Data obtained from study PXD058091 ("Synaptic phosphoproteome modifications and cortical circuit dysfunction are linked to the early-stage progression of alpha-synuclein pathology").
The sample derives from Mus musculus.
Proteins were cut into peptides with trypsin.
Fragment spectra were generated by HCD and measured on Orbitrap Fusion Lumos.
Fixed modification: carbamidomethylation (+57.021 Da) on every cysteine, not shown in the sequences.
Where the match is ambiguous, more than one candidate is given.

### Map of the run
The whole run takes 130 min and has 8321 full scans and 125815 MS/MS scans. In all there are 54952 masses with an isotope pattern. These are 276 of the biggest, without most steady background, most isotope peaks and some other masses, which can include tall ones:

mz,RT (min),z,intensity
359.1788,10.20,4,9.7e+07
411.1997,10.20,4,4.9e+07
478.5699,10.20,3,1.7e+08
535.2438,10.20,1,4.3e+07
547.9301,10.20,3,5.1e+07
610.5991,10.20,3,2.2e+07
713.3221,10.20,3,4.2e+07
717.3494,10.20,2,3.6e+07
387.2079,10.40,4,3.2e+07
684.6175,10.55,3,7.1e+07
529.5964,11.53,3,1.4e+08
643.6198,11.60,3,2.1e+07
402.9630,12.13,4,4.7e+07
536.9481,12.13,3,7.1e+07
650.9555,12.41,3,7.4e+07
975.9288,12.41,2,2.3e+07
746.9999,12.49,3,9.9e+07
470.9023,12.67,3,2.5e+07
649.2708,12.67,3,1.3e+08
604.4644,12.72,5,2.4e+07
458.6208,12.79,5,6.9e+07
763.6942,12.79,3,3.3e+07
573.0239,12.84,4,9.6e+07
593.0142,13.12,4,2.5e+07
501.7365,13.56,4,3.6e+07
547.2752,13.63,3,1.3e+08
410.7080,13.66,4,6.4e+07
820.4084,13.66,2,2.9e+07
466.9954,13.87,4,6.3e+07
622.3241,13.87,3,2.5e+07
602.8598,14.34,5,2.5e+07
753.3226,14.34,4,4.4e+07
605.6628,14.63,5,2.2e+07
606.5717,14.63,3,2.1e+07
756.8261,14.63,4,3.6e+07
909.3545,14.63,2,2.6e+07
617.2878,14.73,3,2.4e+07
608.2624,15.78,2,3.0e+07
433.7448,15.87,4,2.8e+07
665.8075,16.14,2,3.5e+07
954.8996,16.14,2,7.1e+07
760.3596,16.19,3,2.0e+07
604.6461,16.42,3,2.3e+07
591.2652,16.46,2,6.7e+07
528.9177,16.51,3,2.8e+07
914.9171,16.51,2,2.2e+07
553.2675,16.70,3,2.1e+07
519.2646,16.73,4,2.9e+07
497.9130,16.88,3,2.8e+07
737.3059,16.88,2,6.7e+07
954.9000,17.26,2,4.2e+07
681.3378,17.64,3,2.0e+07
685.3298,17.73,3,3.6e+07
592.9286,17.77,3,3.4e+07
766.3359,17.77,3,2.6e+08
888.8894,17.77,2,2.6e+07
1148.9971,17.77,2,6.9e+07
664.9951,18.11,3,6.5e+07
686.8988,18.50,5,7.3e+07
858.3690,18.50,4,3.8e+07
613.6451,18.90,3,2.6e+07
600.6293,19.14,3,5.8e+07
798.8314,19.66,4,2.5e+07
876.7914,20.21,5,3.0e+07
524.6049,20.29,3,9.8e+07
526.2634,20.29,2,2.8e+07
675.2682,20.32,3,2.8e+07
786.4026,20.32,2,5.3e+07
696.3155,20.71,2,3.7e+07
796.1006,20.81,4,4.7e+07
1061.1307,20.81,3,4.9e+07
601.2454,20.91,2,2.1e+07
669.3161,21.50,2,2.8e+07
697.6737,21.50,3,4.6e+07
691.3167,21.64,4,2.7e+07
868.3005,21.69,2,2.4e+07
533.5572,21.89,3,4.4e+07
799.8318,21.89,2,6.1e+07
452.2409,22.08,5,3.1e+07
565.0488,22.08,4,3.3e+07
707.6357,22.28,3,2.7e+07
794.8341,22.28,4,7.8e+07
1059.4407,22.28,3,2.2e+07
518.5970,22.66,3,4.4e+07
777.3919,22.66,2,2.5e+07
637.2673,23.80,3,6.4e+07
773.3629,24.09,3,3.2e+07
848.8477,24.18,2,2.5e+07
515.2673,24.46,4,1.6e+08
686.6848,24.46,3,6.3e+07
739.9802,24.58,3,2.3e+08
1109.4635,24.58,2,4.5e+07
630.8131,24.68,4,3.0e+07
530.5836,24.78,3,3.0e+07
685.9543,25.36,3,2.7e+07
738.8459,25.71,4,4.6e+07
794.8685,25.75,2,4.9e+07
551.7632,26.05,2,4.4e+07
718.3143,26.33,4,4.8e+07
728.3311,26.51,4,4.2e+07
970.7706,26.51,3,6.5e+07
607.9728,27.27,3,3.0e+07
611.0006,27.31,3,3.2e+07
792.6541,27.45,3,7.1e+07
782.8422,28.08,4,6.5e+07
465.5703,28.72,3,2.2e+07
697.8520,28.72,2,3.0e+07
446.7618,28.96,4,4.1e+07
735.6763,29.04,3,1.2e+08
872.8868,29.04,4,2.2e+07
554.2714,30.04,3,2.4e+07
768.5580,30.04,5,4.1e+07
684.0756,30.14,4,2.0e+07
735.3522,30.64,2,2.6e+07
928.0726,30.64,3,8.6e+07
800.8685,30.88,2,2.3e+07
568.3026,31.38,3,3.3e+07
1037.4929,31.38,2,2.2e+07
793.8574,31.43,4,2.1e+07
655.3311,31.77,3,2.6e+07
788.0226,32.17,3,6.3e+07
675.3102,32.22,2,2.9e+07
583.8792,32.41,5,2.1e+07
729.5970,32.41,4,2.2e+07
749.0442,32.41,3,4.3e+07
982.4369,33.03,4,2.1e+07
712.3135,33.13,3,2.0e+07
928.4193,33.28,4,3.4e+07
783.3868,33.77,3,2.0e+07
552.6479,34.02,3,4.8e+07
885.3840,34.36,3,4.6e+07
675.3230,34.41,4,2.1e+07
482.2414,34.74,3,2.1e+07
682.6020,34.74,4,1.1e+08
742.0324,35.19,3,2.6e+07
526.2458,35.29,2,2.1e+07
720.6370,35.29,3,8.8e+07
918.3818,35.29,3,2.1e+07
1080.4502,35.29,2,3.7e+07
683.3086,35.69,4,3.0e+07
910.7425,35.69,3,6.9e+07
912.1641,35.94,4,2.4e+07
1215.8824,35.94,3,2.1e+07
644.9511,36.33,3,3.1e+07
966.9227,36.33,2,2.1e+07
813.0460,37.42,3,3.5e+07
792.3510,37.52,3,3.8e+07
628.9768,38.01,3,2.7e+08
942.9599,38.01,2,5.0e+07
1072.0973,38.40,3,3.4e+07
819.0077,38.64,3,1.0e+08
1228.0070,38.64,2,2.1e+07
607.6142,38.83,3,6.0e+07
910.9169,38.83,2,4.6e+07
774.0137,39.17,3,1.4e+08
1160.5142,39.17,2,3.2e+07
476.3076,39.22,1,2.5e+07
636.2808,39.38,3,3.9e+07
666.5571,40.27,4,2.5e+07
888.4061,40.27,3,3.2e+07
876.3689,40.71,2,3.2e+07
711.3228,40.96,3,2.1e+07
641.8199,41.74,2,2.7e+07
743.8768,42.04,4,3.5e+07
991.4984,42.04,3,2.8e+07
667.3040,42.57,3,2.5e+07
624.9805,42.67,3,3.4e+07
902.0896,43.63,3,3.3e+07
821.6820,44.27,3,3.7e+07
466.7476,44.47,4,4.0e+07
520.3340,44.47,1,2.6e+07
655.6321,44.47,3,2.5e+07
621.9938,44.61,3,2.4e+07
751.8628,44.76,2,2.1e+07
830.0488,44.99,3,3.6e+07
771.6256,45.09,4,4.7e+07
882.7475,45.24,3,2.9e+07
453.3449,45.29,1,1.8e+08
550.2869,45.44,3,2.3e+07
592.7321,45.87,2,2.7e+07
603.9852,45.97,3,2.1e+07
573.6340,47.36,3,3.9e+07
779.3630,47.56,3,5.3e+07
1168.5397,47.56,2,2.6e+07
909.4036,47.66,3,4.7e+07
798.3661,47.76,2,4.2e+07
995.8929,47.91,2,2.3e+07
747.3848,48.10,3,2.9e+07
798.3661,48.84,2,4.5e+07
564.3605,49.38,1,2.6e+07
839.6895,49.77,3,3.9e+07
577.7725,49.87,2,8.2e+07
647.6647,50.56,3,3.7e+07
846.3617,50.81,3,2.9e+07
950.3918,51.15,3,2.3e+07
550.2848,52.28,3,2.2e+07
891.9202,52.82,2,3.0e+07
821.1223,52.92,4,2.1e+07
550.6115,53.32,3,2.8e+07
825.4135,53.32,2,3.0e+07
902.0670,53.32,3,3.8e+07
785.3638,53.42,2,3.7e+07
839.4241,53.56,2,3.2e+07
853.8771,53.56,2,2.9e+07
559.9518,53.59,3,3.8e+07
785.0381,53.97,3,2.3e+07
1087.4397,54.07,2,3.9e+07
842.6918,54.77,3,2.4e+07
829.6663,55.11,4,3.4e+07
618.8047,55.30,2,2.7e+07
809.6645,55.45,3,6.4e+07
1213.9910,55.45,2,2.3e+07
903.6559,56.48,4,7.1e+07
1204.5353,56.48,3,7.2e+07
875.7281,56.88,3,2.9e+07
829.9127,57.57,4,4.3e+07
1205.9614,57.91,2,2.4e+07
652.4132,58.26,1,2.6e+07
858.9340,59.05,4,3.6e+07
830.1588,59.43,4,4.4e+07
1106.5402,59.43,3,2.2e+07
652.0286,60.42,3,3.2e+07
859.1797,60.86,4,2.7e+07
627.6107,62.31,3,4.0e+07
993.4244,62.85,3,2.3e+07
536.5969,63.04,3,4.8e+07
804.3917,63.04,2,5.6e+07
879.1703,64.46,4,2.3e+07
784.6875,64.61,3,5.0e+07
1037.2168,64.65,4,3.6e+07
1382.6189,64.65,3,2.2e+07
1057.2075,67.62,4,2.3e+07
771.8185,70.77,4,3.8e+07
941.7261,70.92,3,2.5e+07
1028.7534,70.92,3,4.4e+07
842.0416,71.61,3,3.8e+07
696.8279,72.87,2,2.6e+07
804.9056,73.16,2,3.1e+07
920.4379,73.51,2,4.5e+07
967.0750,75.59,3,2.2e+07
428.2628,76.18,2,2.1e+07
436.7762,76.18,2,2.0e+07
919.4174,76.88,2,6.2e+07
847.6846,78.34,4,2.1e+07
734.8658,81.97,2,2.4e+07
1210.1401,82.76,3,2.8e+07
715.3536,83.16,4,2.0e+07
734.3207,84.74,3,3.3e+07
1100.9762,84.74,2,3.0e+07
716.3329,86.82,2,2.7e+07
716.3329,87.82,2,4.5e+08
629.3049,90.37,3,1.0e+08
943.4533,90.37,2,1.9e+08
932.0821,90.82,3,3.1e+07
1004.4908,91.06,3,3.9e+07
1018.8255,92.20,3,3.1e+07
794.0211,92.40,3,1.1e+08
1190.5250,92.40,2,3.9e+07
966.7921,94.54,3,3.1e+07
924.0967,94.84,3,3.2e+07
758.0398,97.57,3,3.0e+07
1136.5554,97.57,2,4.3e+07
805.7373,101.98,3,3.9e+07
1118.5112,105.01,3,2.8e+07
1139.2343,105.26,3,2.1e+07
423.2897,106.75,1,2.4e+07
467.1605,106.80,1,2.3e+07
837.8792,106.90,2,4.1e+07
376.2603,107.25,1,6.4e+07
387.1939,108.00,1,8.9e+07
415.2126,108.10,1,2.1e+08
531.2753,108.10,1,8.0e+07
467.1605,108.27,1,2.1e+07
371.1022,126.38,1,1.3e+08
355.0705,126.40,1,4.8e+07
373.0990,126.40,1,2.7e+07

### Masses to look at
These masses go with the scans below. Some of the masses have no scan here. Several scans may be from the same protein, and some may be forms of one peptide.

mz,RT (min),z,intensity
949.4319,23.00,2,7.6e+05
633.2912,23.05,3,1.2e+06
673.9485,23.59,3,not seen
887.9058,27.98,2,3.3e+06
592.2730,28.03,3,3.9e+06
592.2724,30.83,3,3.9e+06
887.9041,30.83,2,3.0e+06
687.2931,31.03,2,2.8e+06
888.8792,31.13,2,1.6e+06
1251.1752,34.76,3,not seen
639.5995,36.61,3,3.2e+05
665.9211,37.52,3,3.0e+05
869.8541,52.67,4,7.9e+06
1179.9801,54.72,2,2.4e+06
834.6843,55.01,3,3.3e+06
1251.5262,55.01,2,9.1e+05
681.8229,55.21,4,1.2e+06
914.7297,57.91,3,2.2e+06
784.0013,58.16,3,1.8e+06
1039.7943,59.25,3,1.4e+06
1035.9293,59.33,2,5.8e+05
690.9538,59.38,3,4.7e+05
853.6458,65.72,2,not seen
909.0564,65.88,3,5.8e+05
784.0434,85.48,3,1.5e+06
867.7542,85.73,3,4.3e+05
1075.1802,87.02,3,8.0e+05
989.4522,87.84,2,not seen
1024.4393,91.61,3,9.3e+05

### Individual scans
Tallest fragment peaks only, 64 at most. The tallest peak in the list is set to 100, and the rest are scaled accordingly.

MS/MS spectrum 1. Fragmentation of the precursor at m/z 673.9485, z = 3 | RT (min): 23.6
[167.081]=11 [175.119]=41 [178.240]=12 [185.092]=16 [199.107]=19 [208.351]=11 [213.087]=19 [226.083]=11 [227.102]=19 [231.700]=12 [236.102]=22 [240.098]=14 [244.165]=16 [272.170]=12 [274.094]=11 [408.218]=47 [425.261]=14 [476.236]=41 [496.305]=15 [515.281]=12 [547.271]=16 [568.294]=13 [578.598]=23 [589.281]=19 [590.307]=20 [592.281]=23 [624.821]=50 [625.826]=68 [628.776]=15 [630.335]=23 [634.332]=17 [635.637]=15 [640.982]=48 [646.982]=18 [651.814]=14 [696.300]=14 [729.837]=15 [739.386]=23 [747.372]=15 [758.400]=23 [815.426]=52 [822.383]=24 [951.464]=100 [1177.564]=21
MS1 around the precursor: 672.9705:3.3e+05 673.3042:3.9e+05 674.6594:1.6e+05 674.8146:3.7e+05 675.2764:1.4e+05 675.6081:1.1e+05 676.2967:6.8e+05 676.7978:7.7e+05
Interpretation: STS(ph)PCQTPEPDNEAHIR selected as M+1 (prob. 50%); alternatively STSPCQT(ph)PEPDNEAHIR selected as M+1 (prob. 15%); alternatively S(ph)TSPCQTPEPDNEAHIR selected as M+1 (prob. 15%); alternatively ST(ph)SPCQTPEPDNEAHIR selected as M+1 (prob. 10%)
Protein: Ubiquitin carboxyl-terminal hydrolase 20 (Usp20, Q8C6M1)
Peak identities, taking the likeliest candidate: 175.12 = y1 +R; 425.26 = y3 +HI; 496.31 = y4 +A; 739.39 = y6 +NE; 951.46 = y8 +PD; 476.24 = y8(2+); 1177.56 = y10 +PE; 589.28 = y10(2+)

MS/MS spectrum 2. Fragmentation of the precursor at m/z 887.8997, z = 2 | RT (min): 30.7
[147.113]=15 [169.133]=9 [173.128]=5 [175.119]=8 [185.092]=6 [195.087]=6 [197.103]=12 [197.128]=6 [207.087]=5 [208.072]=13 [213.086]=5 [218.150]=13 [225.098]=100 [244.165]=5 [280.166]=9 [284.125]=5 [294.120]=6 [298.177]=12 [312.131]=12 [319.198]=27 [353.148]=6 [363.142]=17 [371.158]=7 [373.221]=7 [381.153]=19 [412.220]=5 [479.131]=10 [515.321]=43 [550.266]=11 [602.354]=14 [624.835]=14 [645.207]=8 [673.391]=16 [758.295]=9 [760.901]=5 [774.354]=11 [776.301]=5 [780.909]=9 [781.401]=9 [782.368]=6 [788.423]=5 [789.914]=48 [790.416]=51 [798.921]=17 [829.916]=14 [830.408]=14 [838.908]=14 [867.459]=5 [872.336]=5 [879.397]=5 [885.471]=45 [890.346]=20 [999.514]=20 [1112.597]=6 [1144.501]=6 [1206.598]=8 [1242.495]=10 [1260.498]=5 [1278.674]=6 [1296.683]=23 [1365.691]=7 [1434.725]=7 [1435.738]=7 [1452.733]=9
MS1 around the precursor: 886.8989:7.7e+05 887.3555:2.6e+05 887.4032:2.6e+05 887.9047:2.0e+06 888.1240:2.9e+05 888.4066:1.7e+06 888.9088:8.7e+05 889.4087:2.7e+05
Interpretation: SHSS(ph)PSLNPDASPVTAK (prob. 90%)
Protein: PH and SEC7 domain-containing protein 3 (Psd3, Q2PFD7)
Peak identities: 147.11 = y1 +K; 218.15 = y2 +A; 319.20 = y3 +T; 515.32 = y5 +PV; 602.35 = y6 +S; 673.39 = y7 +A; 788.42 = y8 +D; 885.47 = y9 +P; 999.51 = y10 +N; 1112.60 = y11 +L; 1296.68 = y13 +PS; 225.10 = b2 +SH; 312.13 = b3 +S; 479.13 = b4 +S(ph); 776.30 = b7 +PSL; 890.35 = b8 +N; 1260.50 = b12; 867.46 = y9-H2O; 1278.67 = y13-H2O; 1452.73 = y15-H3PO4; 207.09 = b2-H2O; 294.12 = b3-H2O; 381.15 = b4-H3PO4; 645.21 = b6-H2O; 758.30 = b7-H2O; 872.34 = b8-H2O; 1242.50 = b12-H2O; 197.10 = a2; 879.40 = p-NH3(2+); 169.13 = int. PV-CO; 185.09 = int. PS; 197.13 = int. PV; 213.09 = int. PD; 280.17 = int. PSL-H2O; 284.13 = int. PDA; 298.18 = int. PSL; 371.16 = int. PDAS; 412.22 = int. PSLN

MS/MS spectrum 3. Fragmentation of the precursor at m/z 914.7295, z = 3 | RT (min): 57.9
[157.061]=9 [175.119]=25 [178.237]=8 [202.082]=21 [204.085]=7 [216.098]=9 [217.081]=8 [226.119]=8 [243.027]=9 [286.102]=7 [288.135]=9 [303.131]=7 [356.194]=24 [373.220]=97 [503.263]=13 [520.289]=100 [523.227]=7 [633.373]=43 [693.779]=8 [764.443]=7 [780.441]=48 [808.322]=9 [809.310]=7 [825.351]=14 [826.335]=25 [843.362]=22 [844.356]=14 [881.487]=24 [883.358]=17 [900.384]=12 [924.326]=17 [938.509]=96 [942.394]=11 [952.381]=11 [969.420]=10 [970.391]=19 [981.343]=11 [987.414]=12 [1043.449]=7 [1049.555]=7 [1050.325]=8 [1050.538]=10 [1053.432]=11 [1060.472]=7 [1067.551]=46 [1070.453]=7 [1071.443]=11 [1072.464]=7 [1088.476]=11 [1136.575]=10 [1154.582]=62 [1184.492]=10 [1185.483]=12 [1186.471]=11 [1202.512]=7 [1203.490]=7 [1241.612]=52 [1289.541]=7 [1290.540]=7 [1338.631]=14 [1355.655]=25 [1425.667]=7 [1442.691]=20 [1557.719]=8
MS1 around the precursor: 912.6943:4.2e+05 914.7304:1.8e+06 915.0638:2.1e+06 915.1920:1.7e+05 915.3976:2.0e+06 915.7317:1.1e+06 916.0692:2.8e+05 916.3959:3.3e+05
Interpretation: QGS(ph)RESTDGSTNSNSSEGTFIFPTR (prob. 40%); alternatively QGSRES(ph)TDGSTNSNSSEGTFIFPTR (prob. 40%); alternatively QGSREST(ph)DGSTNSNSSEGTFIFPTR (prob. 15%); alternatively QGSRESTDGS(ph)TNSNSSEGTFIFPTR (prob. 5%)
Protein: Regulating synaptic membrane exocytosis protein 3 (Rims3, Q80U57)
Peak identities, taking the likeliest candidate: 175.12 = y1 +R; 373.22 = y3 +PT; 520.29 = y4 +F; 633.37 = y5 +I; 780.44 = y6 +F; 881.49 = y7 +T; 938.51 = y8 +G; 1067.55 = y9 +E; 1154.58 = y10 +S; 1241.61 = y11 +S; 1355.66 = y12 +N; 1442.69 = y13 +S; 1185.48 = b22(2+); 356.19 = y3-NH3; 503.26 = y4-NH3; 1136.58 = y10-H2O; 1338.63 = y12-NH3; 1425.67 = y13-NH3; 843.36 = b8-H3PO4; 900.38 = b9-H3PO4; 987.41 = b10-H3PO4; 1202.51 = b12-H3PO4; 1289.54 = b13-H3PO4; 202.08 = int. NS; 216.10 = int. TN; 217.08 = int. ES; 303.13 = int. STN; 1290.54 = b13-H3PO4 13C

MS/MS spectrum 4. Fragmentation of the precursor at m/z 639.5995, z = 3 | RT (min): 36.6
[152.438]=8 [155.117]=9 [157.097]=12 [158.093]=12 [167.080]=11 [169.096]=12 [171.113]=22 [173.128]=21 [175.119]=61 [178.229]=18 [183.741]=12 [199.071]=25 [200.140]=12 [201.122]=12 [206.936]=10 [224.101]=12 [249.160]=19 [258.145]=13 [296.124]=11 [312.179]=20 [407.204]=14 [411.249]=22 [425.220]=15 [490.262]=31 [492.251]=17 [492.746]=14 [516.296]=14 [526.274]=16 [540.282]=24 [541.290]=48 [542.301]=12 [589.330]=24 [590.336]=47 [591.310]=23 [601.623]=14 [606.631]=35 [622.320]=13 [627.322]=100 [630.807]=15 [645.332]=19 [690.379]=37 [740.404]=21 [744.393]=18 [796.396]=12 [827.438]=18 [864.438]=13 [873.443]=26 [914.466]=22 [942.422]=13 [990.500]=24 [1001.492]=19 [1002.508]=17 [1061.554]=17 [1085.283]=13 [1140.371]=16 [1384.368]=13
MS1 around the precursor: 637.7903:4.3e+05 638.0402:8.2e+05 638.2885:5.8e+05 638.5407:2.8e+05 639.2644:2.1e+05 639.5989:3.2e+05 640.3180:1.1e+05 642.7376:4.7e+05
Interpretation: IGSMSDES(ph)DSSLSEVHR selected as M+1 (prob. 50%); alternatively IGSMS(ph)DESDSSLSEVHR selected as M+1 (prob. 35%); alternatively IGS(ph)MSDESDSSLSEVHR selected as M+1 (prob. 10%)
Protein: a variant or close relative of Kinesin-like protein KIF21A (Kif21a, Q9QXL2)
Peak identities, taking the likeliest candidate: 175.12 = y1 +R; 312.18 = y2 +H; 411.25 = y3 +V; 540.28 = y4 +E; 627.32 = y5 +S; 740.40 = y6 +L; 827.44 = y7 +S; 914.47 = y8 +S; 171.11 = b2 +IG; 258.15 = b3 +S; 158.09 = y1-NH3; 541.29 = y4 13C

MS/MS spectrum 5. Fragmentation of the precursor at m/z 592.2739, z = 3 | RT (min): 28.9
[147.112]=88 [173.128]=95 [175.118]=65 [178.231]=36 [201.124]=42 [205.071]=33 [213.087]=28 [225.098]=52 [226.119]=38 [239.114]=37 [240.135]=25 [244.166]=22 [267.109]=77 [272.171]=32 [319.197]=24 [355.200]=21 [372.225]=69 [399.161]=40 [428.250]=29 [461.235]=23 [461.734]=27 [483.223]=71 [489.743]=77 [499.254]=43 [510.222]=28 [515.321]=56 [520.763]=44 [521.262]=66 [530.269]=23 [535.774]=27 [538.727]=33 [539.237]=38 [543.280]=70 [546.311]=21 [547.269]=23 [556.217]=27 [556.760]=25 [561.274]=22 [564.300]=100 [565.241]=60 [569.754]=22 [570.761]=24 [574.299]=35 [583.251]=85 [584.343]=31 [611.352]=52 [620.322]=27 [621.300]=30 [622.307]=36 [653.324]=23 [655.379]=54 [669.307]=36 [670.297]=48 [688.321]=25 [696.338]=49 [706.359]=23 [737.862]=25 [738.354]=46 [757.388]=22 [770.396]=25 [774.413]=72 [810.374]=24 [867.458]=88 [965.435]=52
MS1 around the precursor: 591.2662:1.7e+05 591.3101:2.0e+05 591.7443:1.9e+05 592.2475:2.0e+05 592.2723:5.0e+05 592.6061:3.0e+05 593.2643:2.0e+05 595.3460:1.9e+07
Same neutral mass as scan 2, at another charge, but 2 min earlier. A modification may sit on another residue here, which would move the fragments between the two sites. The peaks in common include that scan's b2, y1, y3 and y5.
Interpretation: SHSSPSLNPDAS(ph)PVTAK (prob. 99%)
Protein: PH and SEC7 domain-containing protein 3 (Psd3, Q2PFD7)
Peak identities: 147.11 = y1 +K; 319.20 = y3 +TA; 515.32 = y5 +PV; 965.44 = y9; 483.22 = y9(2+); 225.10 = b2 +SH; 399.16 = b4 +SS; 583.25 = b6 +PS; 696.34 = b7 +L; 810.37 = b8 +N; 201.12 = y2-NH3; 584.34 = y6-H3PO4; 655.38 = y7-H3PO4; 770.40 = y8-H3PO4; 867.46 = y9-H3PO4; 565.24 = b6-H2O; 538.73 = b11-NH3(2+)

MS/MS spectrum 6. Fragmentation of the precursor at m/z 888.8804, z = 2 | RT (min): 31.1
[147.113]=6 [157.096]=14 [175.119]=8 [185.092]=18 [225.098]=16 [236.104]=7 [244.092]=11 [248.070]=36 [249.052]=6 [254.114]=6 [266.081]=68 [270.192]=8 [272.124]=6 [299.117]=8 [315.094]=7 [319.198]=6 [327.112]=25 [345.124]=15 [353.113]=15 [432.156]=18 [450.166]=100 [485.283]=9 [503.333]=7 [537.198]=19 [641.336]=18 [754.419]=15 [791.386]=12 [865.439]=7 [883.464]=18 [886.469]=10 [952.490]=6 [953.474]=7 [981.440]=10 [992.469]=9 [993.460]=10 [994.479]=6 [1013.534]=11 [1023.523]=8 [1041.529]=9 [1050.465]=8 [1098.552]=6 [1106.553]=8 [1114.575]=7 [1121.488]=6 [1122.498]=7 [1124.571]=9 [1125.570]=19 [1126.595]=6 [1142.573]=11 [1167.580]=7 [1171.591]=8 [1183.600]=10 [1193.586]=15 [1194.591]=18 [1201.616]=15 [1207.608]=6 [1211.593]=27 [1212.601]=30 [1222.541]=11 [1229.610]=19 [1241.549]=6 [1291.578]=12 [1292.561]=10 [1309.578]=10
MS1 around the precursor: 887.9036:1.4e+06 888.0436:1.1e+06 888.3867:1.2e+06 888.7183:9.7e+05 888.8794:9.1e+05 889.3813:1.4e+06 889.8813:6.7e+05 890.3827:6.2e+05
Interpretation: RLSQS(ph)SLESATSPSCS (prob. 50%); alternatively RLSQSS(ph)LESATSPSCS (prob. 50%)
Protein: Regulating synaptic membrane exocytosis protein 3 (Rims3, Q80U57)
Peak identities, taking the likeliest candidate: 266.08 = y2 +CS; 353.11 = y3 +S; 450.17 = y4 +P; 537.20 = y5 +S; 270.19 = b2 +RL; 485.28 = b4 +SQ; 981.44 = b8; 248.07 = y2-H2O; 432.16 = y4-H2O; 641.34 = b6-H3PO4; 754.42 = b7-H3PO4; 883.46 = b8-H3PO4; 1050.47 = b9-H2O; 1041.53 = b10-H3PO4; 1142.57 = b11-H3PO4; 1222.54 = b11-H2O; 1229.61 = b12-H3PO4; 1309.58 = b12-H2O; 157.10 = int. SP-CO; 185.09 = int. SP; 254.11 = int. SPS-H2O; 272.12 = int. SPS; 327.11 = int. PSC-H2O; 345.12 = int. PSC

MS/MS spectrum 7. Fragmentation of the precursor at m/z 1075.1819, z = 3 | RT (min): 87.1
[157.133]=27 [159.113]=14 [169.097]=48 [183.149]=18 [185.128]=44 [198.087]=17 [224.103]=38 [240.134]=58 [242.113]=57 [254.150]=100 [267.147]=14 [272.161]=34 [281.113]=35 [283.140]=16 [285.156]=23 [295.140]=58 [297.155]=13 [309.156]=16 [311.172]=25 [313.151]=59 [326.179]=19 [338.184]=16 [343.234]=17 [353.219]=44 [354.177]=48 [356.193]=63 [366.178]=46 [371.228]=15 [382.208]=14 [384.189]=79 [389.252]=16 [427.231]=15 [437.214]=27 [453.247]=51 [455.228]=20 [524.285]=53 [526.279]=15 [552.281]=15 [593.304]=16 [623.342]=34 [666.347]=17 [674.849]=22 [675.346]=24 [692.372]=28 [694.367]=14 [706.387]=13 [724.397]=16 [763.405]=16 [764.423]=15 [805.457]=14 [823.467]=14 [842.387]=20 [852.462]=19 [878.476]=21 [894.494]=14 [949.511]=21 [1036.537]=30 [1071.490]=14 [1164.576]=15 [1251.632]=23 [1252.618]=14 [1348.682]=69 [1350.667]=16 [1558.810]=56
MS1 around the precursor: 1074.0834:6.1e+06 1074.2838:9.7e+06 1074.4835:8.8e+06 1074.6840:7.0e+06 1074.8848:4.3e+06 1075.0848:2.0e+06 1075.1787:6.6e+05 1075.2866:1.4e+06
Interpretation: MHSSVTQATQTS(ph)PEVPLPSQSANFLDITR selected as M+1 (prob. 70%); alternatively MHSSVTQATQT(ph)SPEVPLPSQSANFLDITR selected as M+1 (prob. 15%)
Protein: Bridge-like lipid transfer protein family member 3B (Bltp3b, A2RSJ4)
Peak identities, taking the likeliest candidate: 389.25 = y3 +ITR; 764.42 = y6 +FLD; 878.48 = y7 +N; 949.51 = y8 +A; 1036.54 = y9 +S; 1251.63 = y11 +SQ; 1348.68 = y12 +P; 674.85 = y12(2+); 1558.81 = y14 +PL; 842.39 = b8; 1071.49 = b10 +TQ; 675.35 = y12(2+) 13C

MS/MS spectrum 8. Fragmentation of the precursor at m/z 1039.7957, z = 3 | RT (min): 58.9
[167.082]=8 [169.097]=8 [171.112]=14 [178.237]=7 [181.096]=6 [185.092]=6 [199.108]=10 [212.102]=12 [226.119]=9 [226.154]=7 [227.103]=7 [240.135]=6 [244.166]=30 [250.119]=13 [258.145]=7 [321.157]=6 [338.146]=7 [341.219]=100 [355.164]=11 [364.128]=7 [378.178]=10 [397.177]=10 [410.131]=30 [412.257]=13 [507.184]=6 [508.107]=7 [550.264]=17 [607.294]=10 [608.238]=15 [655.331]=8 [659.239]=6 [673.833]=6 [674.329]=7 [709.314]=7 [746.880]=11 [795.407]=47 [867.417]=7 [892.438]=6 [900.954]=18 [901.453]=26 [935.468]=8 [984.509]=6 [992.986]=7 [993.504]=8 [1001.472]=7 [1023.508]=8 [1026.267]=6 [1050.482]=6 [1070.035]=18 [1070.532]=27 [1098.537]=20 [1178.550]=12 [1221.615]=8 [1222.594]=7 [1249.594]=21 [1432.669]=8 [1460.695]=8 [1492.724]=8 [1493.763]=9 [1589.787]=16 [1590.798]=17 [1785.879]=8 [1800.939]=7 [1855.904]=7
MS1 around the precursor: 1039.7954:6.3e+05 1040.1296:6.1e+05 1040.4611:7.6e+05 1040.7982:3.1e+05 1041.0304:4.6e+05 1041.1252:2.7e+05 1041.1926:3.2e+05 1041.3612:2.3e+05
Interpretation: (pyro)-QNS(ph)DPTSEGPGPSPNPPSWVRPDNEAPPK (prob. 95%)
Protein: Misshapen-like kinase 1 (Mink1, Q9JM52)
Peak identities: 244.17 = y2 +PK; 341.22 = y3 +P; 171.11 = y3(2+); 412.26 = y4 +A; 655.33 = y6 +NE; 867.42 = y8 +PD; 1023.51 = y9 +R; 746.88 = y13(2+); 1589.79 = y14 +P; 795.41 = y14(2+); 900.95 = y16(2+) +PN; 992.99 = y18(2+) +PS; 1070.04 = y20(2+) +PG; 1098.54 = y21(2+) +G; 508.11 = b4; 226.15 = y2-H2O; 892.44 = y16-NH3(2+); 935.47 = y17-H2O(2+); 410.13 = b4-H3PO4; 507.18 = b5-H3PO4; 608.24 = b6-H3PO4; 167.08 = int. PS-H2O; 169.10 = int. AP; 181.10 = int. PT-H2O; 185.09 = int. PS; 199.11 = int. PT; 212.10 = int. PN; 550.26 = int. PGPSPN; 901.45 = y16(2+) 13C; 1070.53 = y20(2+) 13C; 1590.80 = y14 13C

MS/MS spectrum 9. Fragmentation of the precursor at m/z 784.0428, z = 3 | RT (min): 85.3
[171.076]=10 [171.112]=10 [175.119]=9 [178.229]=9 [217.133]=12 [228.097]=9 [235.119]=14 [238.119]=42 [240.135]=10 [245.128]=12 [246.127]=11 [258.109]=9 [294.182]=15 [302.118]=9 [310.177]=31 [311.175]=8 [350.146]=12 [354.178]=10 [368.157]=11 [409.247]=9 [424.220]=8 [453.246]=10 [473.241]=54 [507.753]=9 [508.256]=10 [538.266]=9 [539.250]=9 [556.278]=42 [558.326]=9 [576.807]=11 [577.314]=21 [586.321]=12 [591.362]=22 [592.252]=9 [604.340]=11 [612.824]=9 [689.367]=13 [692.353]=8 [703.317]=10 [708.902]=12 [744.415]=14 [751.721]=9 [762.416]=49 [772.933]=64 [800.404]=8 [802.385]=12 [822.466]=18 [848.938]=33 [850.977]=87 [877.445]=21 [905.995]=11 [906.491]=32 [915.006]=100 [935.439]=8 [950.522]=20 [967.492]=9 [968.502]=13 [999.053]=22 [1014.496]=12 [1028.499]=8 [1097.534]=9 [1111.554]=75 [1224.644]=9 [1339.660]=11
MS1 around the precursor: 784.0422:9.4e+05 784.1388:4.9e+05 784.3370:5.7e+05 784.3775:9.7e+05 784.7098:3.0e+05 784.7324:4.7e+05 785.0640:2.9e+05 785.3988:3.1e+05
Interpretation: IGS(ph)TTNPFLDIPHDPNAAVYK (prob. 55%); alternatively IGSTT(ph)NPFLDIPHDPNAAVYK (prob. 25%); alternatively IGST(ph)TNPFLDIPHDPNAAVYK (prob. 20%)
Protein: PH and SEC7 domain-containing protein 3 (Psd3, Q2PFD7)
Peak identities, taking the likeliest candidate: 310.18 = y2 +YK; 409.25 = y3 +V; 762.42 = y7; 877.45 = y8 +D; 1014.50 = y9 +H; 507.75 = y9(2+); 1111.55 = y10 +P; 556.28 = y10(2+); 1224.64 = y11 +I; 612.82 = y11(2+); 1339.66 = y12 +D; 800.40 = y14(2+) +FL; 848.94 = y15(2+) +P; 171.11 = b2 +IG; 240.14 = b3-H3PO4; 1028.50 = b10-H3PO4; 350.15 = int. PHD; 354.18 = int. PNAA; 453.25 = int. PNAAV; 473.24 = int. PFLD; 586.32 = int. PFLDI; 508.26 = y9(2+) 13C

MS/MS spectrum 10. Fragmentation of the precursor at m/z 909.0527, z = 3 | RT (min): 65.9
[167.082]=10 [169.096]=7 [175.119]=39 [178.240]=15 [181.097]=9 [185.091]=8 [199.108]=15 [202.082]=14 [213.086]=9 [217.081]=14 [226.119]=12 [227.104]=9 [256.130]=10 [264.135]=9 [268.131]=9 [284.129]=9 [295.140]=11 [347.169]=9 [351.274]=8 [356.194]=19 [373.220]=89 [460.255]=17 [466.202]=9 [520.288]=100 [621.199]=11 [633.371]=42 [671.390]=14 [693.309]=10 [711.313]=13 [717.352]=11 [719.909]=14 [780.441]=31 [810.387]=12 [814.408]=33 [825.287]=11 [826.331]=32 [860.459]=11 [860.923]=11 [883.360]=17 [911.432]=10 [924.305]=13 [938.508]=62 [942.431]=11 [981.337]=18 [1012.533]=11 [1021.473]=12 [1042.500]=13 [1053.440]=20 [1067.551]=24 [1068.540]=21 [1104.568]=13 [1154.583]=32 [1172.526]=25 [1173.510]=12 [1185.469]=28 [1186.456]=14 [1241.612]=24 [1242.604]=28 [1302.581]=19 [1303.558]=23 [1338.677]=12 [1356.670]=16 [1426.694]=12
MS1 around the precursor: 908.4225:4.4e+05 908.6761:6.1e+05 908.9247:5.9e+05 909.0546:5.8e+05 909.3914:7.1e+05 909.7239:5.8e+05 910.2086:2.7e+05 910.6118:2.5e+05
Interpretation: (pyro)-QGS(ph)RESTDGSTNSNSSEGTFIFPTR (prob. 80%); alternatively (pyro)-QGSRES(ph)TDGSTNSNSSEGTFIFPTR (prob. 15%)
Protein: Regulating synaptic membrane exocytosis protein 3 (Rims3, Q80U57)
Peak identities, taking the likeliest candidate: 175.12 = y1 +R; 373.22 = y3 +PT; 520.29 = y4 +F; 633.37 = y5 +I; 780.44 = y6 +F; 938.51 = y8 +GT; 1067.55 = y9 +E; 1154.58 = y10 +S; 1241.61 = y11 +S; 621.20 = b5; 924.31 = b8 +STD; 981.34 = b9 +G; 356.19 = y3-NH3; 711.31 = b7-H3PO4; 826.33 = b8-H3PO4; 883.36 = b9-H3PO4; 1185.47 = b12-H3PO4; 181.10 = int. PT-H2O; 199.11 = int. PT; 202.08 = int. NS; 217.08 = int. ES; 1242.60 = y11 13C

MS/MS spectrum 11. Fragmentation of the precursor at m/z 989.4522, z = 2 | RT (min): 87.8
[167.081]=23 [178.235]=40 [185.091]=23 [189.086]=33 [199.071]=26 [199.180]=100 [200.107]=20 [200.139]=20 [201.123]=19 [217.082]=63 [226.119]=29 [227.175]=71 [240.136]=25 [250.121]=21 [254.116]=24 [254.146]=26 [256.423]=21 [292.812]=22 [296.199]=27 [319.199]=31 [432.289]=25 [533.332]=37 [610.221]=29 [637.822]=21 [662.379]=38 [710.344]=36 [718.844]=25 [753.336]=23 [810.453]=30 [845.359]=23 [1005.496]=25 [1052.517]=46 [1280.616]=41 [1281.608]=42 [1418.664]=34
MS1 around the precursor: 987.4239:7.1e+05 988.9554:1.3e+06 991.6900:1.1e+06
Interpretation: LISESS(ph)PMNEFETLTAK selected as M+1 (prob. 85%); alternatively LISES(ph)SPMNEFETLTAK selected as M+1 (prob. 10%)
Protein: Kinesin-like protein KIF21A (Kif21a, Q9QXL2)
Peak identities, taking the likeliest candidate: 319.20 = y3 +TAK; 432.29 = y4 +L; 533.33 = y5 +T; 662.38 = y6 +E; 1052.52 = y9 +NEF; 1280.62 = y11 +PM; 227.18 = b2 +LI; 200.14 = y2-H2O; 201.12 = y2-NH3; 718.84 = y13-H3PO4(2+); 296.20 = b3-H2O; 199.18 = a2; 189.09 = int. SE-CO; 199.07 = int. SE-H2O; 217.08 = int. SE; 1281.61 = y11 13C

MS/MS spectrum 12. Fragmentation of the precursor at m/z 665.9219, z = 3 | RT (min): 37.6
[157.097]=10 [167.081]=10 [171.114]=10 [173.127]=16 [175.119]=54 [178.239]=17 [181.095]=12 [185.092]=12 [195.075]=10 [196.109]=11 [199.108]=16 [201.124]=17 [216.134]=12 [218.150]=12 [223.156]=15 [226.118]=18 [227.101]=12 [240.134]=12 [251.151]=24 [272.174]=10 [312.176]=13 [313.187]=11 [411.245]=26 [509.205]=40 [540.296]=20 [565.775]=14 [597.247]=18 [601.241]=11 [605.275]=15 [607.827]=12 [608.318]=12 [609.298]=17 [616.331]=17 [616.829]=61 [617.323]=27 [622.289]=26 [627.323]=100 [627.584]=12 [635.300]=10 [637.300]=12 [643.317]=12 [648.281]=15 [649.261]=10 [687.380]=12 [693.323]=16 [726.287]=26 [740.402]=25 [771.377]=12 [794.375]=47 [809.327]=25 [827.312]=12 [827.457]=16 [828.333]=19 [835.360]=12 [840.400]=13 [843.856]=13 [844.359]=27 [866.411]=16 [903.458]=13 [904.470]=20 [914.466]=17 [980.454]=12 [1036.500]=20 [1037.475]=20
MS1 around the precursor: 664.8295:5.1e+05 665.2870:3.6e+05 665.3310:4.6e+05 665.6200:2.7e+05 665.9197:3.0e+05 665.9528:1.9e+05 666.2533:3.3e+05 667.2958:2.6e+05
Interpretation: IGS(ph)MS(ph)DESDSSLSEVHR (prob. 45%); alternatively IGS(ph)MSDES(ph)DSSLSEVHR (prob. 30%); alternatively IGSMS(ph)DES(ph)DSSLSEVHR (prob. 20%)
Protein: a variant or close relative of Kinesin-like protein KIF21A (Kif21a, Q9QXL2)
Peak identities, taking the likeliest candidate: 175.12 = y1 +R; 312.18 = y2 +H; 411.25 = y3 +V; 540.30 = y4 +E; 627.32 = y5 +S; 740.40 = y6 +L; 914.47 = y8 +SS; 171.11 = b2 +IG; 240.13 = b3-H3PO4
Apparently also in the isolation window: HLDACETMGNATAICSDK (3+, m/z 665.29): 251.15 = b2; 509.21 = y4; 597.25 = b5; 622.29 = y5; 693.32 = y6; 726.29 = b6

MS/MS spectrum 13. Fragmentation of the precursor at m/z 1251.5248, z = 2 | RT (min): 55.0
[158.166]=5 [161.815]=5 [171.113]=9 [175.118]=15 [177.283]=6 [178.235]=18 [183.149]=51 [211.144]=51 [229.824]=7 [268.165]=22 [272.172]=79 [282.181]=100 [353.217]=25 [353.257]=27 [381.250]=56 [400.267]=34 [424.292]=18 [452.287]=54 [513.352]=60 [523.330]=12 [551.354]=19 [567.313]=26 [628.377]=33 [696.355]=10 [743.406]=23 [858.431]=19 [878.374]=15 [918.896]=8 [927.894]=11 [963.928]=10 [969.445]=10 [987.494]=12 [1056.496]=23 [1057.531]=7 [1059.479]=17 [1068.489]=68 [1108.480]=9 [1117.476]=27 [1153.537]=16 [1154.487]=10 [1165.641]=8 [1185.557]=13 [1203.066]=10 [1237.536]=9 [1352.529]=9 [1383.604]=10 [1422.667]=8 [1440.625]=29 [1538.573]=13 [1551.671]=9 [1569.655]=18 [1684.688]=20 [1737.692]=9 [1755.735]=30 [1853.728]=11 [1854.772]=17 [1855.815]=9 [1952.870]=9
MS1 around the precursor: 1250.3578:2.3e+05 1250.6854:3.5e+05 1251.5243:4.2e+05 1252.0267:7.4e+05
Interpretation: AVPIAVADEGES(ph)ES(ph)EDDDLKPR (prob. 99%)
Protein: Ubiquitin carboxyl-terminal hydrolase 20 (Usp20, Q8C6M1)
Peak identities: 175.12 = y1 +R; 272.17 = y2 +P; 400.27 = y3 +K; 513.35 = y4 +L; 628.38 = y5 +D; 743.41 = y6 +D; 858.43 = y7 +D; 171.11 = b2 +AV; 268.17 = b3 +P; 381.25 = b4 +I; 452.29 = b5 +A; 551.35 = b6 +V; 1056.50 = y9-H3PO4; 1352.53 = y11-H3PO4; 1117.48 = y20-H3PO4(2+); 353.26 = a4; 424.29 = a5; 183.15 = int. PI-CO; 211.14 = int. PI; 282.18 = int. PIA; 567.31 = int. PIAVAD

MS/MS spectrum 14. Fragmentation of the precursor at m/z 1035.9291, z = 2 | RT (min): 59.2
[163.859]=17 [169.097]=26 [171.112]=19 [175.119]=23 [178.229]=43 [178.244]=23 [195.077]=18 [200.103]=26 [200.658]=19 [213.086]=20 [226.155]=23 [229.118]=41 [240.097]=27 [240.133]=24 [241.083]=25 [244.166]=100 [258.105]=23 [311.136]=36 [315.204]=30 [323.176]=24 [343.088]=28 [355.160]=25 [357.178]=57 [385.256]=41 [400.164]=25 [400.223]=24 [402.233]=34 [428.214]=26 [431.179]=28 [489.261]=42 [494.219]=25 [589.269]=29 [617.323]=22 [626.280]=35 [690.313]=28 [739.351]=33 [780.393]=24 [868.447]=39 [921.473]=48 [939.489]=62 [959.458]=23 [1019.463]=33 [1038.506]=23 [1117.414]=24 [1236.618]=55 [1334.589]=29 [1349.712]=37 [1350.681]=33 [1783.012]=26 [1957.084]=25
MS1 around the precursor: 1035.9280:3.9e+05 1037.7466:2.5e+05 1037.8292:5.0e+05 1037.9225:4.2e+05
Interpretation: VEQALS(ph)EVAS(ph)S(ph)LQSSAPK (prob. 85%)
Protein: Tetratricopeptide repeat protein 7B (Ttc7b, E9Q6P5)
Peak identities: 244.17 = y2 +PK; 315.20 = y3 +A; 402.23 = y4 +S; 489.26 = y5 +S; 617.32 = y6 +Q; 229.12 = b2 +VE; 357.18 = b3 +Q; 428.21 = b4 +A; 226.16 = y2-H2O; 1117.41 = y10-H2O; 739.35 = b7-H3PO4

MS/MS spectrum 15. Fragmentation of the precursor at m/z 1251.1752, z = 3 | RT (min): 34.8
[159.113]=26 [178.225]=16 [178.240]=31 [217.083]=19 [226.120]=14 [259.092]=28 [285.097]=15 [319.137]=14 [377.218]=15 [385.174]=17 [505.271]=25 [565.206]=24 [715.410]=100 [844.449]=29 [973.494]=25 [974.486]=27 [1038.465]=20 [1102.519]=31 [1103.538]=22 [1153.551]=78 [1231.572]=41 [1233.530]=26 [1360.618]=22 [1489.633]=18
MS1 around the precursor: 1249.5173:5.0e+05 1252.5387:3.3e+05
Interpretation: SVSETSEDKKDEES(ph)DEEEEEEEEEEPLGATTR (prob. 25%); alternatively S(ph)VSETSEDKKDEESDEEEEEEEEEEPLGATTR (prob. 20%); alternatively SVS(ph)ETSEDKKDEESDEEEEEEEEEEPLGATTR (prob. 20%); alternatively SVSETS(ph)EDKKDEESDEEEEEEEEEEPLGATTR (prob. 15%)
Protein: Biorientation of chromosomes in cell division protein 1-like 1 (Bod1l, E9Q6J5), if the peptide is right
Peak identities, taking the likeliest candidate: 377.22 = y3 +TTR; 505.27 = y5 +GA; 715.41 = y7 +PL; 844.45 = y8 +E; 973.49 = y9 +E; 1102.52 = y10 +E; 1231.57 = y11 +E; 1360.62 = y12 +E; 385.17 = b4-H2O; 159.11 = a2; 217.08 = int. SE; 259.09 = int. EE

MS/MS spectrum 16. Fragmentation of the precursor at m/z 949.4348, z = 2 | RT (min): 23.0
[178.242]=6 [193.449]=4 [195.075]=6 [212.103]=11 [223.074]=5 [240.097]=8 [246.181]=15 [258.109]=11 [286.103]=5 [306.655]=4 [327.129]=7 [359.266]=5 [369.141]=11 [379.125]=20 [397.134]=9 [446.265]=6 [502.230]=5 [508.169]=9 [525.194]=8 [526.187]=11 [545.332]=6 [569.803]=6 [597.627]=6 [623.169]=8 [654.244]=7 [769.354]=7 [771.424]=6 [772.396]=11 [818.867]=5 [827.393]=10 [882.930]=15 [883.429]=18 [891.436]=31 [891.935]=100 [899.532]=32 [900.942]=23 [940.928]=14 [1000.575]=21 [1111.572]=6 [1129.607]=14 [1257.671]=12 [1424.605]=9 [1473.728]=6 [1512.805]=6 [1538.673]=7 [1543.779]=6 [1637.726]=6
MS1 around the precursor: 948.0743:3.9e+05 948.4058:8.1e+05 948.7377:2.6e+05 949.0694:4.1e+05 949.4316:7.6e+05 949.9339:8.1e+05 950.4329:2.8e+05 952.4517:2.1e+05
Interpretation: QES(ph)SEQETPTRGELVK (prob. 90%); alternatively QESS(ph)EQETPTRGELVK (prob. 5%)
Protein: Spectrin beta chain (Sptbn4, Q8VIE5)
Peak identities, taking the likeliest candidate: 246.18 = y2 +VK; 359.27 = y3 +L; 545.33 = y5 +GE; 899.53 = y8 +PTR; 1000.58 = y9 +T; 1129.61 = y10 +E; 1257.67 = y11 +Q; 1473.73 = y13 +SE; 258.11 = b2 +QE; 240.10 = b2-H2O; 327.13 = b3-H3PO4; 623.17 = b5-H2O; 827.39 = b15-H3PO4(2+); 940.93 = p-NH3(2+)

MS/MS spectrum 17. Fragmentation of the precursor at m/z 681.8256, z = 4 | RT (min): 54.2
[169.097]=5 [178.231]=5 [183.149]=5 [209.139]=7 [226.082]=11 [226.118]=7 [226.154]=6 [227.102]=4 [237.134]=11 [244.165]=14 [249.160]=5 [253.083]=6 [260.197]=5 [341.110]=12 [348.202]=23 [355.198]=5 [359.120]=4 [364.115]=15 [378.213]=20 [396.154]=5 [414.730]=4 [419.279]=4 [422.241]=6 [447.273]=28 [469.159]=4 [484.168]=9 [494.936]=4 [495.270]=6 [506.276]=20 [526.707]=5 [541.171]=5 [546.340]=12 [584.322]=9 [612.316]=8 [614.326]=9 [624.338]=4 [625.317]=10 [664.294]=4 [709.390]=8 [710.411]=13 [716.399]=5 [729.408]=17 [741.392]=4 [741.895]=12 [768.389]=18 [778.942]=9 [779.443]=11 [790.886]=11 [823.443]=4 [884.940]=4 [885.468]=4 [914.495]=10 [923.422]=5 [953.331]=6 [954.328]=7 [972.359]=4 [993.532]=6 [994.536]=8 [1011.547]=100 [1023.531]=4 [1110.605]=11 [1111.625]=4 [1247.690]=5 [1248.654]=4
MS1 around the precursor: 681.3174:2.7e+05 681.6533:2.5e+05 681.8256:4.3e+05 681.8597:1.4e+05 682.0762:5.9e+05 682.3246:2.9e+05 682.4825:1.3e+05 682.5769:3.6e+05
Interpretation: ENDMS(ph)PSNNVVPIHVPPTTENKPK (prob. 70%); alternatively ENDMSPS(ph)NNVVPIHVPPTTENKPK (prob. 20%)
Protein: Ras-related protein Rab-11A (Rab11a, P62492)
Peak identities, taking the likeliest candidate: 244.17 = y2 +PK; 716.40 = y6; 914.50 = y8 +PT; 1011.55 = y9 +P; 506.28 = y9(2+); 1110.61 = y10 +V; 624.34 = y11(2+) +H; 729.41 = y13(2+) +PI; 778.94 = y14(2+) +V; 359.12 = b3 +END; 226.15 = y2-H2O; 993.53 = y9-H2O; 226.08 = b2-H2O; 341.11 = b3-H2O; 348.20 = int. PIH; 447.27 = int. VPIH; 779.44 = y14(2+) 13C

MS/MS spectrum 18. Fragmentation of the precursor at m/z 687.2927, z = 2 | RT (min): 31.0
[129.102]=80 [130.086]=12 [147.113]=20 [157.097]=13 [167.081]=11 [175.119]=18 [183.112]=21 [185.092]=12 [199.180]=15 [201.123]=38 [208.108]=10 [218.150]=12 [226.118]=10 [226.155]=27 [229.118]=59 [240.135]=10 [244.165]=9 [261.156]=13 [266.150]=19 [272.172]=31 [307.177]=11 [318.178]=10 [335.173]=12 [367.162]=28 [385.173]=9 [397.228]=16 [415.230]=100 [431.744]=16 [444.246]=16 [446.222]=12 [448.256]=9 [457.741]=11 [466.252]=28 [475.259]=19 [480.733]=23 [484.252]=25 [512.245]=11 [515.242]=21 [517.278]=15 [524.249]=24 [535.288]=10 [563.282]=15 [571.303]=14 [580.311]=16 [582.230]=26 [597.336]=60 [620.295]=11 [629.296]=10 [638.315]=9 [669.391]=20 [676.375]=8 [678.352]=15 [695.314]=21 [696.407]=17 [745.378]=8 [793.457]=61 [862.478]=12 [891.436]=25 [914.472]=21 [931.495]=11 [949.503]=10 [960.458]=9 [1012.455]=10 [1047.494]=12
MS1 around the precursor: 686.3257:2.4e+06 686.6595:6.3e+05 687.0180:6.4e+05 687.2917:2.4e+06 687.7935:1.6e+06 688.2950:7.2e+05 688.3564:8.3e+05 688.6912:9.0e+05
Interpretation: LDSS(ph)PVLS(ph)PGNK (prob. 98%)
Protein: Misshapen-like kinase 1 (Mink1, Q9JM52)
Peak identities: 147.11 = y1 +K; 261.16 = y2 +N; 318.18 = y3 +G; 415.23 = y4 +P; 582.23 = y5 +S(ph); 695.31 = y6 +L; 891.44 = y8 +PV; 446.22 = y8(2+); 229.12 = b2 +LD; 129.10 = y1-H2O; 130.09 = y1-NH3; 484.25 = y5-H3PO4; 597.34 = y6-H3PO4; 696.41 = y7-H3PO4; 793.46 = y8-H3PO4; 397.23 = y8-H3PO4(2+); 960.46 = y9-H3PO4; 480.73 = y9-H3PO4(2+); 1047.49 = y10-H3PO4; 524.25 = y10-H3PO4(2+); 385.17 = b4-H3PO4; 201.12 = a2

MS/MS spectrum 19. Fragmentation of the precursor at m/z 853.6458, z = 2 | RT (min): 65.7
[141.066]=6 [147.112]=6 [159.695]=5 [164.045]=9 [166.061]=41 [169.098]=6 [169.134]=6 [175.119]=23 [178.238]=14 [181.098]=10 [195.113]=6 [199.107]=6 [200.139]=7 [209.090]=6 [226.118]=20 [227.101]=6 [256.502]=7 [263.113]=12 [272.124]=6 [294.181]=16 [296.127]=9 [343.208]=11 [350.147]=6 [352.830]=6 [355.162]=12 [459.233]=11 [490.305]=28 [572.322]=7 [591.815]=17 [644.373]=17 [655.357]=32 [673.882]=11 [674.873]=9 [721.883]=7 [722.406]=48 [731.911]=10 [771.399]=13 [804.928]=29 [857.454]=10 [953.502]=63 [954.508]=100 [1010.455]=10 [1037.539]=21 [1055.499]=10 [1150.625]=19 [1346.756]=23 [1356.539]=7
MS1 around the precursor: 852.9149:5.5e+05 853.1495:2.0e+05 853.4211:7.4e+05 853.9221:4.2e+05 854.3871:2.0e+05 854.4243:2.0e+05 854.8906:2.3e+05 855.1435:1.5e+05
Interpretation: none found

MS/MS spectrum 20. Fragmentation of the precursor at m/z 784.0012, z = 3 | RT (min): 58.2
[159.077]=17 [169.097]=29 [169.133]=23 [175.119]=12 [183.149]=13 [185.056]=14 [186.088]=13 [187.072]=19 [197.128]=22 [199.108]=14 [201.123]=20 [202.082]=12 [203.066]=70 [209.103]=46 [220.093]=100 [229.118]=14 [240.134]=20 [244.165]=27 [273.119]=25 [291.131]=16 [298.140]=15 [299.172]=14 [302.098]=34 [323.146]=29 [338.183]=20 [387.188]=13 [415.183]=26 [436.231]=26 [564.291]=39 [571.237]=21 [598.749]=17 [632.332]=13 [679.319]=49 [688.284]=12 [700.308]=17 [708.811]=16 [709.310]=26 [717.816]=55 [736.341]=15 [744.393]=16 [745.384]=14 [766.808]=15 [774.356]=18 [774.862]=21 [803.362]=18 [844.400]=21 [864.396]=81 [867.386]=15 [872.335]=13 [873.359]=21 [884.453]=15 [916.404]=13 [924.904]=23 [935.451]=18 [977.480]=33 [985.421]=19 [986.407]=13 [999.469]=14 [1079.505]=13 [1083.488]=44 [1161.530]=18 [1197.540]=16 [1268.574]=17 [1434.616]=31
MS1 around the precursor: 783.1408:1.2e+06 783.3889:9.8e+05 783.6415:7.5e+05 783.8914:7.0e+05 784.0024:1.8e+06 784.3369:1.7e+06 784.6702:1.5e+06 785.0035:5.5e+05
Interpretation: AHNLQDGQLS(ph)DTGDLGEDIASN (prob. 80%); alternatively AHNLQDGQLSDT(ph)GDLGEDIASN (prob. 15%)
Protein: Kinesin-like protein KIF21A (Kif21a, Q9QXL2)
Peak identities, taking the likeliest candidate: 220.09 = y2 +SN; 291.13 = y3 +A; 209.10 = b2 +AH; 323.15 = b3 +N; 436.23 = b4 +L; 564.29 = b5 +Q; 679.32 = b6 +D; 736.34 = b7 +G; 864.40 = b8 +Q; 977.48 = b9 +L; 766.81 = b14(2+); 202.08 = y2-H2O; 203.07 = y2-NH3; 273.12 = y3-H2O; 387.19 = y4-NH3; 688.28 = y7-NH3; 1161.53 = b11-H3PO4; 1434.62 = b14-H3PO4; 717.82 = b14-H3PO4(2+); 774.36 = b15-H3PO4(2+); 867.39 = b17-H3PO4(2+); 924.90 = b18-H3PO4(2+); 159.08 = int. TG; 186.09 = int. GQ; 187.07 = int. GE; 201.12 = int. DL-CO; 229.12 = int. DL; 299.17 = int. GQL; 302.10 = int. GED; 415.18 = int. DLGE; 774.86 = b15-H3PO4(2+) 13C

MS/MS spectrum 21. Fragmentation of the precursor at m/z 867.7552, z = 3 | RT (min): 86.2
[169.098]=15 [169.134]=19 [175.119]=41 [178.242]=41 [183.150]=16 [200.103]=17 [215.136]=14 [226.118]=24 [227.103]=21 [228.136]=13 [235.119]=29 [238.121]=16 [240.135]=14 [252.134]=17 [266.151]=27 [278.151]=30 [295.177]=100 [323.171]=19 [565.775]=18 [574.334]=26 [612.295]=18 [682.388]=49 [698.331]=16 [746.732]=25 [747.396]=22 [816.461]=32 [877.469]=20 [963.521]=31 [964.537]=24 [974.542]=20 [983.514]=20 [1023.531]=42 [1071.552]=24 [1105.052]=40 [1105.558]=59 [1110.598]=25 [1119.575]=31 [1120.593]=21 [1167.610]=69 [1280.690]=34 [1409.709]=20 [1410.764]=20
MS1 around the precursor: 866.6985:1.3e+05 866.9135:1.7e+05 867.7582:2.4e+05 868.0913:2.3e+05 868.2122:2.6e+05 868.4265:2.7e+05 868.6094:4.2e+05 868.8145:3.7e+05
Interpretation: S(ph)PKPGPAPHDQELGFFLETGLQR (prob. 90%)
Protein: Tetratricopeptide repeat protein 7B (Ttc7b, E9Q6P5)
Peak identities: 175.12 = y1 +R; 574.33 = y5; 816.46 = y7 +LE; 963.52 = y8 +F; 1110.60 = y9 +F; 1167.61 = y10 +G; 1280.69 = y11 +L; 1105.05 = y20(2+); 295.18 = b3-H3PO4; 612.30 = b12-H3PO4(2+); 226.12 = int. GPA; 252.13 = int. PGP; 266.15 = int. PAP; 323.17 = int. PGPA; 1105.56 = y20(2+) 13C

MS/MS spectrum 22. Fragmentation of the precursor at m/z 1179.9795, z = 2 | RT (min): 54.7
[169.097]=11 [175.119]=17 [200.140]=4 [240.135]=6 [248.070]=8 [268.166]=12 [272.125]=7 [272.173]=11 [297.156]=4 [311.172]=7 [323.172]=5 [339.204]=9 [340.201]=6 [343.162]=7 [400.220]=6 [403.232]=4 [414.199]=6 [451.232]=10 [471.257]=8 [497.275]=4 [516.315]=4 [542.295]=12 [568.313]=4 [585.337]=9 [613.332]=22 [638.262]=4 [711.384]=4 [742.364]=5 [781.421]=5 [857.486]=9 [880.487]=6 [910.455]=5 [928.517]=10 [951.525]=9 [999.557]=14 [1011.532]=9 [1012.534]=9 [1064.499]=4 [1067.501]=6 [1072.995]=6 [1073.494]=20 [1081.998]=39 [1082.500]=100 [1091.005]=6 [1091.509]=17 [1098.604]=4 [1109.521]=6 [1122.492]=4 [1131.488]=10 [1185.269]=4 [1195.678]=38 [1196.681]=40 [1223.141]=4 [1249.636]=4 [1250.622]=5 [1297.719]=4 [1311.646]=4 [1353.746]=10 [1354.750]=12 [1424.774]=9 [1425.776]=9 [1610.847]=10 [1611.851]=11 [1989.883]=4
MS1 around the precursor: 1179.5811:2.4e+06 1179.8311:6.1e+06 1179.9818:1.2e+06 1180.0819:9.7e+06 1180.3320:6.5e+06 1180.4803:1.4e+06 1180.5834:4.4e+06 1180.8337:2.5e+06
Interpretation: SCYNLTNPSDSGRGS(ph)S(ph)LLDR (prob. 25%); alternatively SCYNLTNPSDS(ph)GRGSS(ph)LLDR (prob. 25%); alternatively SCYNLTNPS(ph)DSGRGSS(ph)LLDR (prob. 20%); alternatively SCYNLT(ph)NPSDSGRGSS(ph)LLDR (prob. 5%)
Protein: Tetratricopeptide repeat protein 7B (Ttc7b, E9Q6P5), if the peptide is right
Peak identities, taking the likeliest candidate: 175.12 = y1 +R; 403.23 = y3 +LD; 516.32 = y4 +L; 248.07 = b2 +SC; 638.26 = b5 +YNL; 585.34 = y5-H3PO4; 1109.52 = y10-H3PO4

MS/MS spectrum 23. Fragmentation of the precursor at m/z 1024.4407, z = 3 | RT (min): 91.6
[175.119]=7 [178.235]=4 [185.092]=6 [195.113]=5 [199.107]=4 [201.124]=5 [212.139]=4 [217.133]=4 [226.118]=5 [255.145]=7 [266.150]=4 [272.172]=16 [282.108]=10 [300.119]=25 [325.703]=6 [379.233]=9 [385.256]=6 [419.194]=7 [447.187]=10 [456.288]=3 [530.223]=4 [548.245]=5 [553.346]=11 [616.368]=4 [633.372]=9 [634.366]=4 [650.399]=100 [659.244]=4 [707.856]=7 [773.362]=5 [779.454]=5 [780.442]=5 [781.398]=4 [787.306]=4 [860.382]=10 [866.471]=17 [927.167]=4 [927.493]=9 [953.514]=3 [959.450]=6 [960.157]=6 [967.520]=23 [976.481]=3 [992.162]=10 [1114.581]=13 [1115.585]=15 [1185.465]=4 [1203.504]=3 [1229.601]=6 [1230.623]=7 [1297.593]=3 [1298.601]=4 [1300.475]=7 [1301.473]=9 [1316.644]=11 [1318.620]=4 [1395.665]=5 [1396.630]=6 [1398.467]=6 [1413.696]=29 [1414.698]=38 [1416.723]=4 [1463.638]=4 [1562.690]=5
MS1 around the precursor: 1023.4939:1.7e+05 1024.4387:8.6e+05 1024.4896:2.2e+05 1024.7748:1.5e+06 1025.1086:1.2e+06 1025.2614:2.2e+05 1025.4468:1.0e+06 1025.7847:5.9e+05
Interpretation: KTS(ph)FDQDS(ph)DVDIFPSDFTSEPPALPR (prob. 50%); alternatively KT(ph)SFDQDS(ph)DVDIFPSDFTSEPPALPR (prob. 45%)
Protein: DNA topoisomerase 2-beta (Top2b, Q64511)
Peak identities, taking the likeliest candidate: 175.12 = y1 +R; 272.17 = y2 +P; 385.26 = y3 +L; 456.29 = y4 +A; 553.35 = y5 +P; 650.40 = y6 +P; 325.70 = y6(2+); 866.47 = y8 +SE; 967.52 = y9 +T; 1114.58 = y10 +F; 1229.60 = y11 +D; 1316.64 = y12 +S; 1413.70 = y13 +P; 659.24 = b5; 787.31 = b6 +Q; 1398.47 = b11; 255.15 = y2-NH3; 633.37 = y6-NH3; 212.14 = b2-H2O; 1300.48 = b11-H3PO4; 185.09 = int. PS; 195.11 = int. PP; 266.15 = int. PPA; 282.11 = int. PSD-H2O; 300.12 = int. PSD; 379.23 = int. PPAL; 447.19 = int. FPSD; 1115.59 = y10 13C; 1301.47 = b11-H3PO4 13C; 1414.70 = y13 13C

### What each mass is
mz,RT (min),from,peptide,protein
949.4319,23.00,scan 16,QES(ph)SEQETPTRGELVK (site uncertain),Sptbn4
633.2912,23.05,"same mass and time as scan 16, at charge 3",QES(ph)SEQETPTRGELVK (site uncertain),Sptbn4
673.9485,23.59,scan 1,STS(ph)PCQTPEPDNEAHIR selected as M+1 (site uncertain),Usp20
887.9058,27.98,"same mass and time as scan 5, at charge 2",SHSSPSLNPDAS(ph)PVTAK,Psd3
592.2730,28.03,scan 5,SHSSPSLNPDAS(ph)PVTAK,Psd3
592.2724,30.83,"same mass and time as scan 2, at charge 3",SHSS(ph)PSLNPDASPVTAK,Psd3
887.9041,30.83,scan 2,SHSS(ph)PSLNPDASPVTAK,Psd3
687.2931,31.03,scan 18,LDSS(ph)PVLS(ph)PGNK,Mink1
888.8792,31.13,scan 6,RLSQS(ph)SLESATSPSCS (site uncertain),Rims3
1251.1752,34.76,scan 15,SVSETSEDKKDEES(ph)DEEEEEEEEEEPLGATTR (only a guess),"Bod1l, if the peptide is right"
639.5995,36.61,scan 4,IGSMSDES(ph)DSSLSEVHR selected as M+1 (site uncertain),a variant or close relative of Kif21a
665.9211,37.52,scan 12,IGS(ph)MS(ph)DESDSSLSEVHR (site uncertain),a variant or close relative of Kif21a
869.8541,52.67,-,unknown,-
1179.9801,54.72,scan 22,SCYNLTNPSDSGRGS(ph)S(ph)LLDR (only a guess),"Ttc7b, if the peptide is right"
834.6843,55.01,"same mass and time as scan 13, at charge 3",AVPIAVADEGES(ph)ES(ph)EDDDLKPR,Usp20
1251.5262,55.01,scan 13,AVPIAVADEGES(ph)ES(ph)EDDDLKPR,Usp20
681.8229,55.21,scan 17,ENDMS(ph)PSNNVVPIHVPPTTENKPK (site uncertain),Rab11a
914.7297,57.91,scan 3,QGS(ph)RESTDGSTNSNSSEGTFIFPTR (site uncertain),Rims3
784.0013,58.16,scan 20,AHNLQDGQLS(ph)DTGDLGEDIASN (site uncertain),Kif21a
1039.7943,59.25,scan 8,(pyro)-QNS(ph)DPTSEGPGPSPNPPSWVRPDNEAPPK,Mink1
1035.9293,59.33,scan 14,VEQALS(ph)EVAS(ph)S(ph)LQSSAPK,Ttc7b
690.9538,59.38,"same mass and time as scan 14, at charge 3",VEQALS(ph)EVAS(ph)S(ph)LQSSAPK,Ttc7b
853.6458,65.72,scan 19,unknown,-
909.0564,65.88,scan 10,(pyro)-QGS(ph)RESTDGSTNSNSSEGTFIFPTR (site uncertain),Rims3
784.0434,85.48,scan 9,IGS(ph)TTNPFLDIPHDPNAAVYK (site uncertain),Psd3
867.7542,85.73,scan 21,S(ph)PKPGPAPHDQELGFFLETGLQR,Ttc7b
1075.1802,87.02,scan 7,MHSSVTQATQTS(ph)PEVPLPSQSANFLDITR selected as M+1 (site uncertain),Bltp3b
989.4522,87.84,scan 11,LISESS(ph)PMNEFETLTAK selected as M+1 (site uncertain),Kif21a
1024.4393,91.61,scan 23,KTS(ph)FDQDS(ph)DVDIFPSDFTSEPPALPR (site uncertain),Top2b

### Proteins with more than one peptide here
- Scans 1 and 13: 2 peptides of Ubiquitin carboxyl-terminal hydrolase 20 (Usp20, Q8C6M1). These scans cover residues 121-142 and 372-388 of its 916 residues.
- Scans 2, 5 and 9: 2 peptides of PH and SEC7 domain-containing protein 3 (Psd3, Q2PFD7). These scans cover residues 757-777 and 998-1014 of its 1037 residues.
- Scans 3, 6 and 10: 2 peptides of Regulating synaptic membrane exocytosis protein 3 (Rims3, Q80U57). These scans cover residues 102-126 and 292-307 of its 307 residues.
- Scans 4, 11, 12 and 20: 3 peptides of Kinesin-like protein KIF21A (Kif21a, Q9QXL2) or of its close relatives.
- Scans 8 and 18: 2 peptides of Misshapen-like kinase 1 (Mink1, Q9JM52). These scans cover residues 642-670 and 743-754 of its 1308 residues.
- Scans 14 and 21: 2 peptides of Tetratricopeptide repeat protein 7B (Ttc7b, E9Q6P5). These scans cover residues 202-224 and 668-685 of its 843 residues. Scan 22 may belong here too.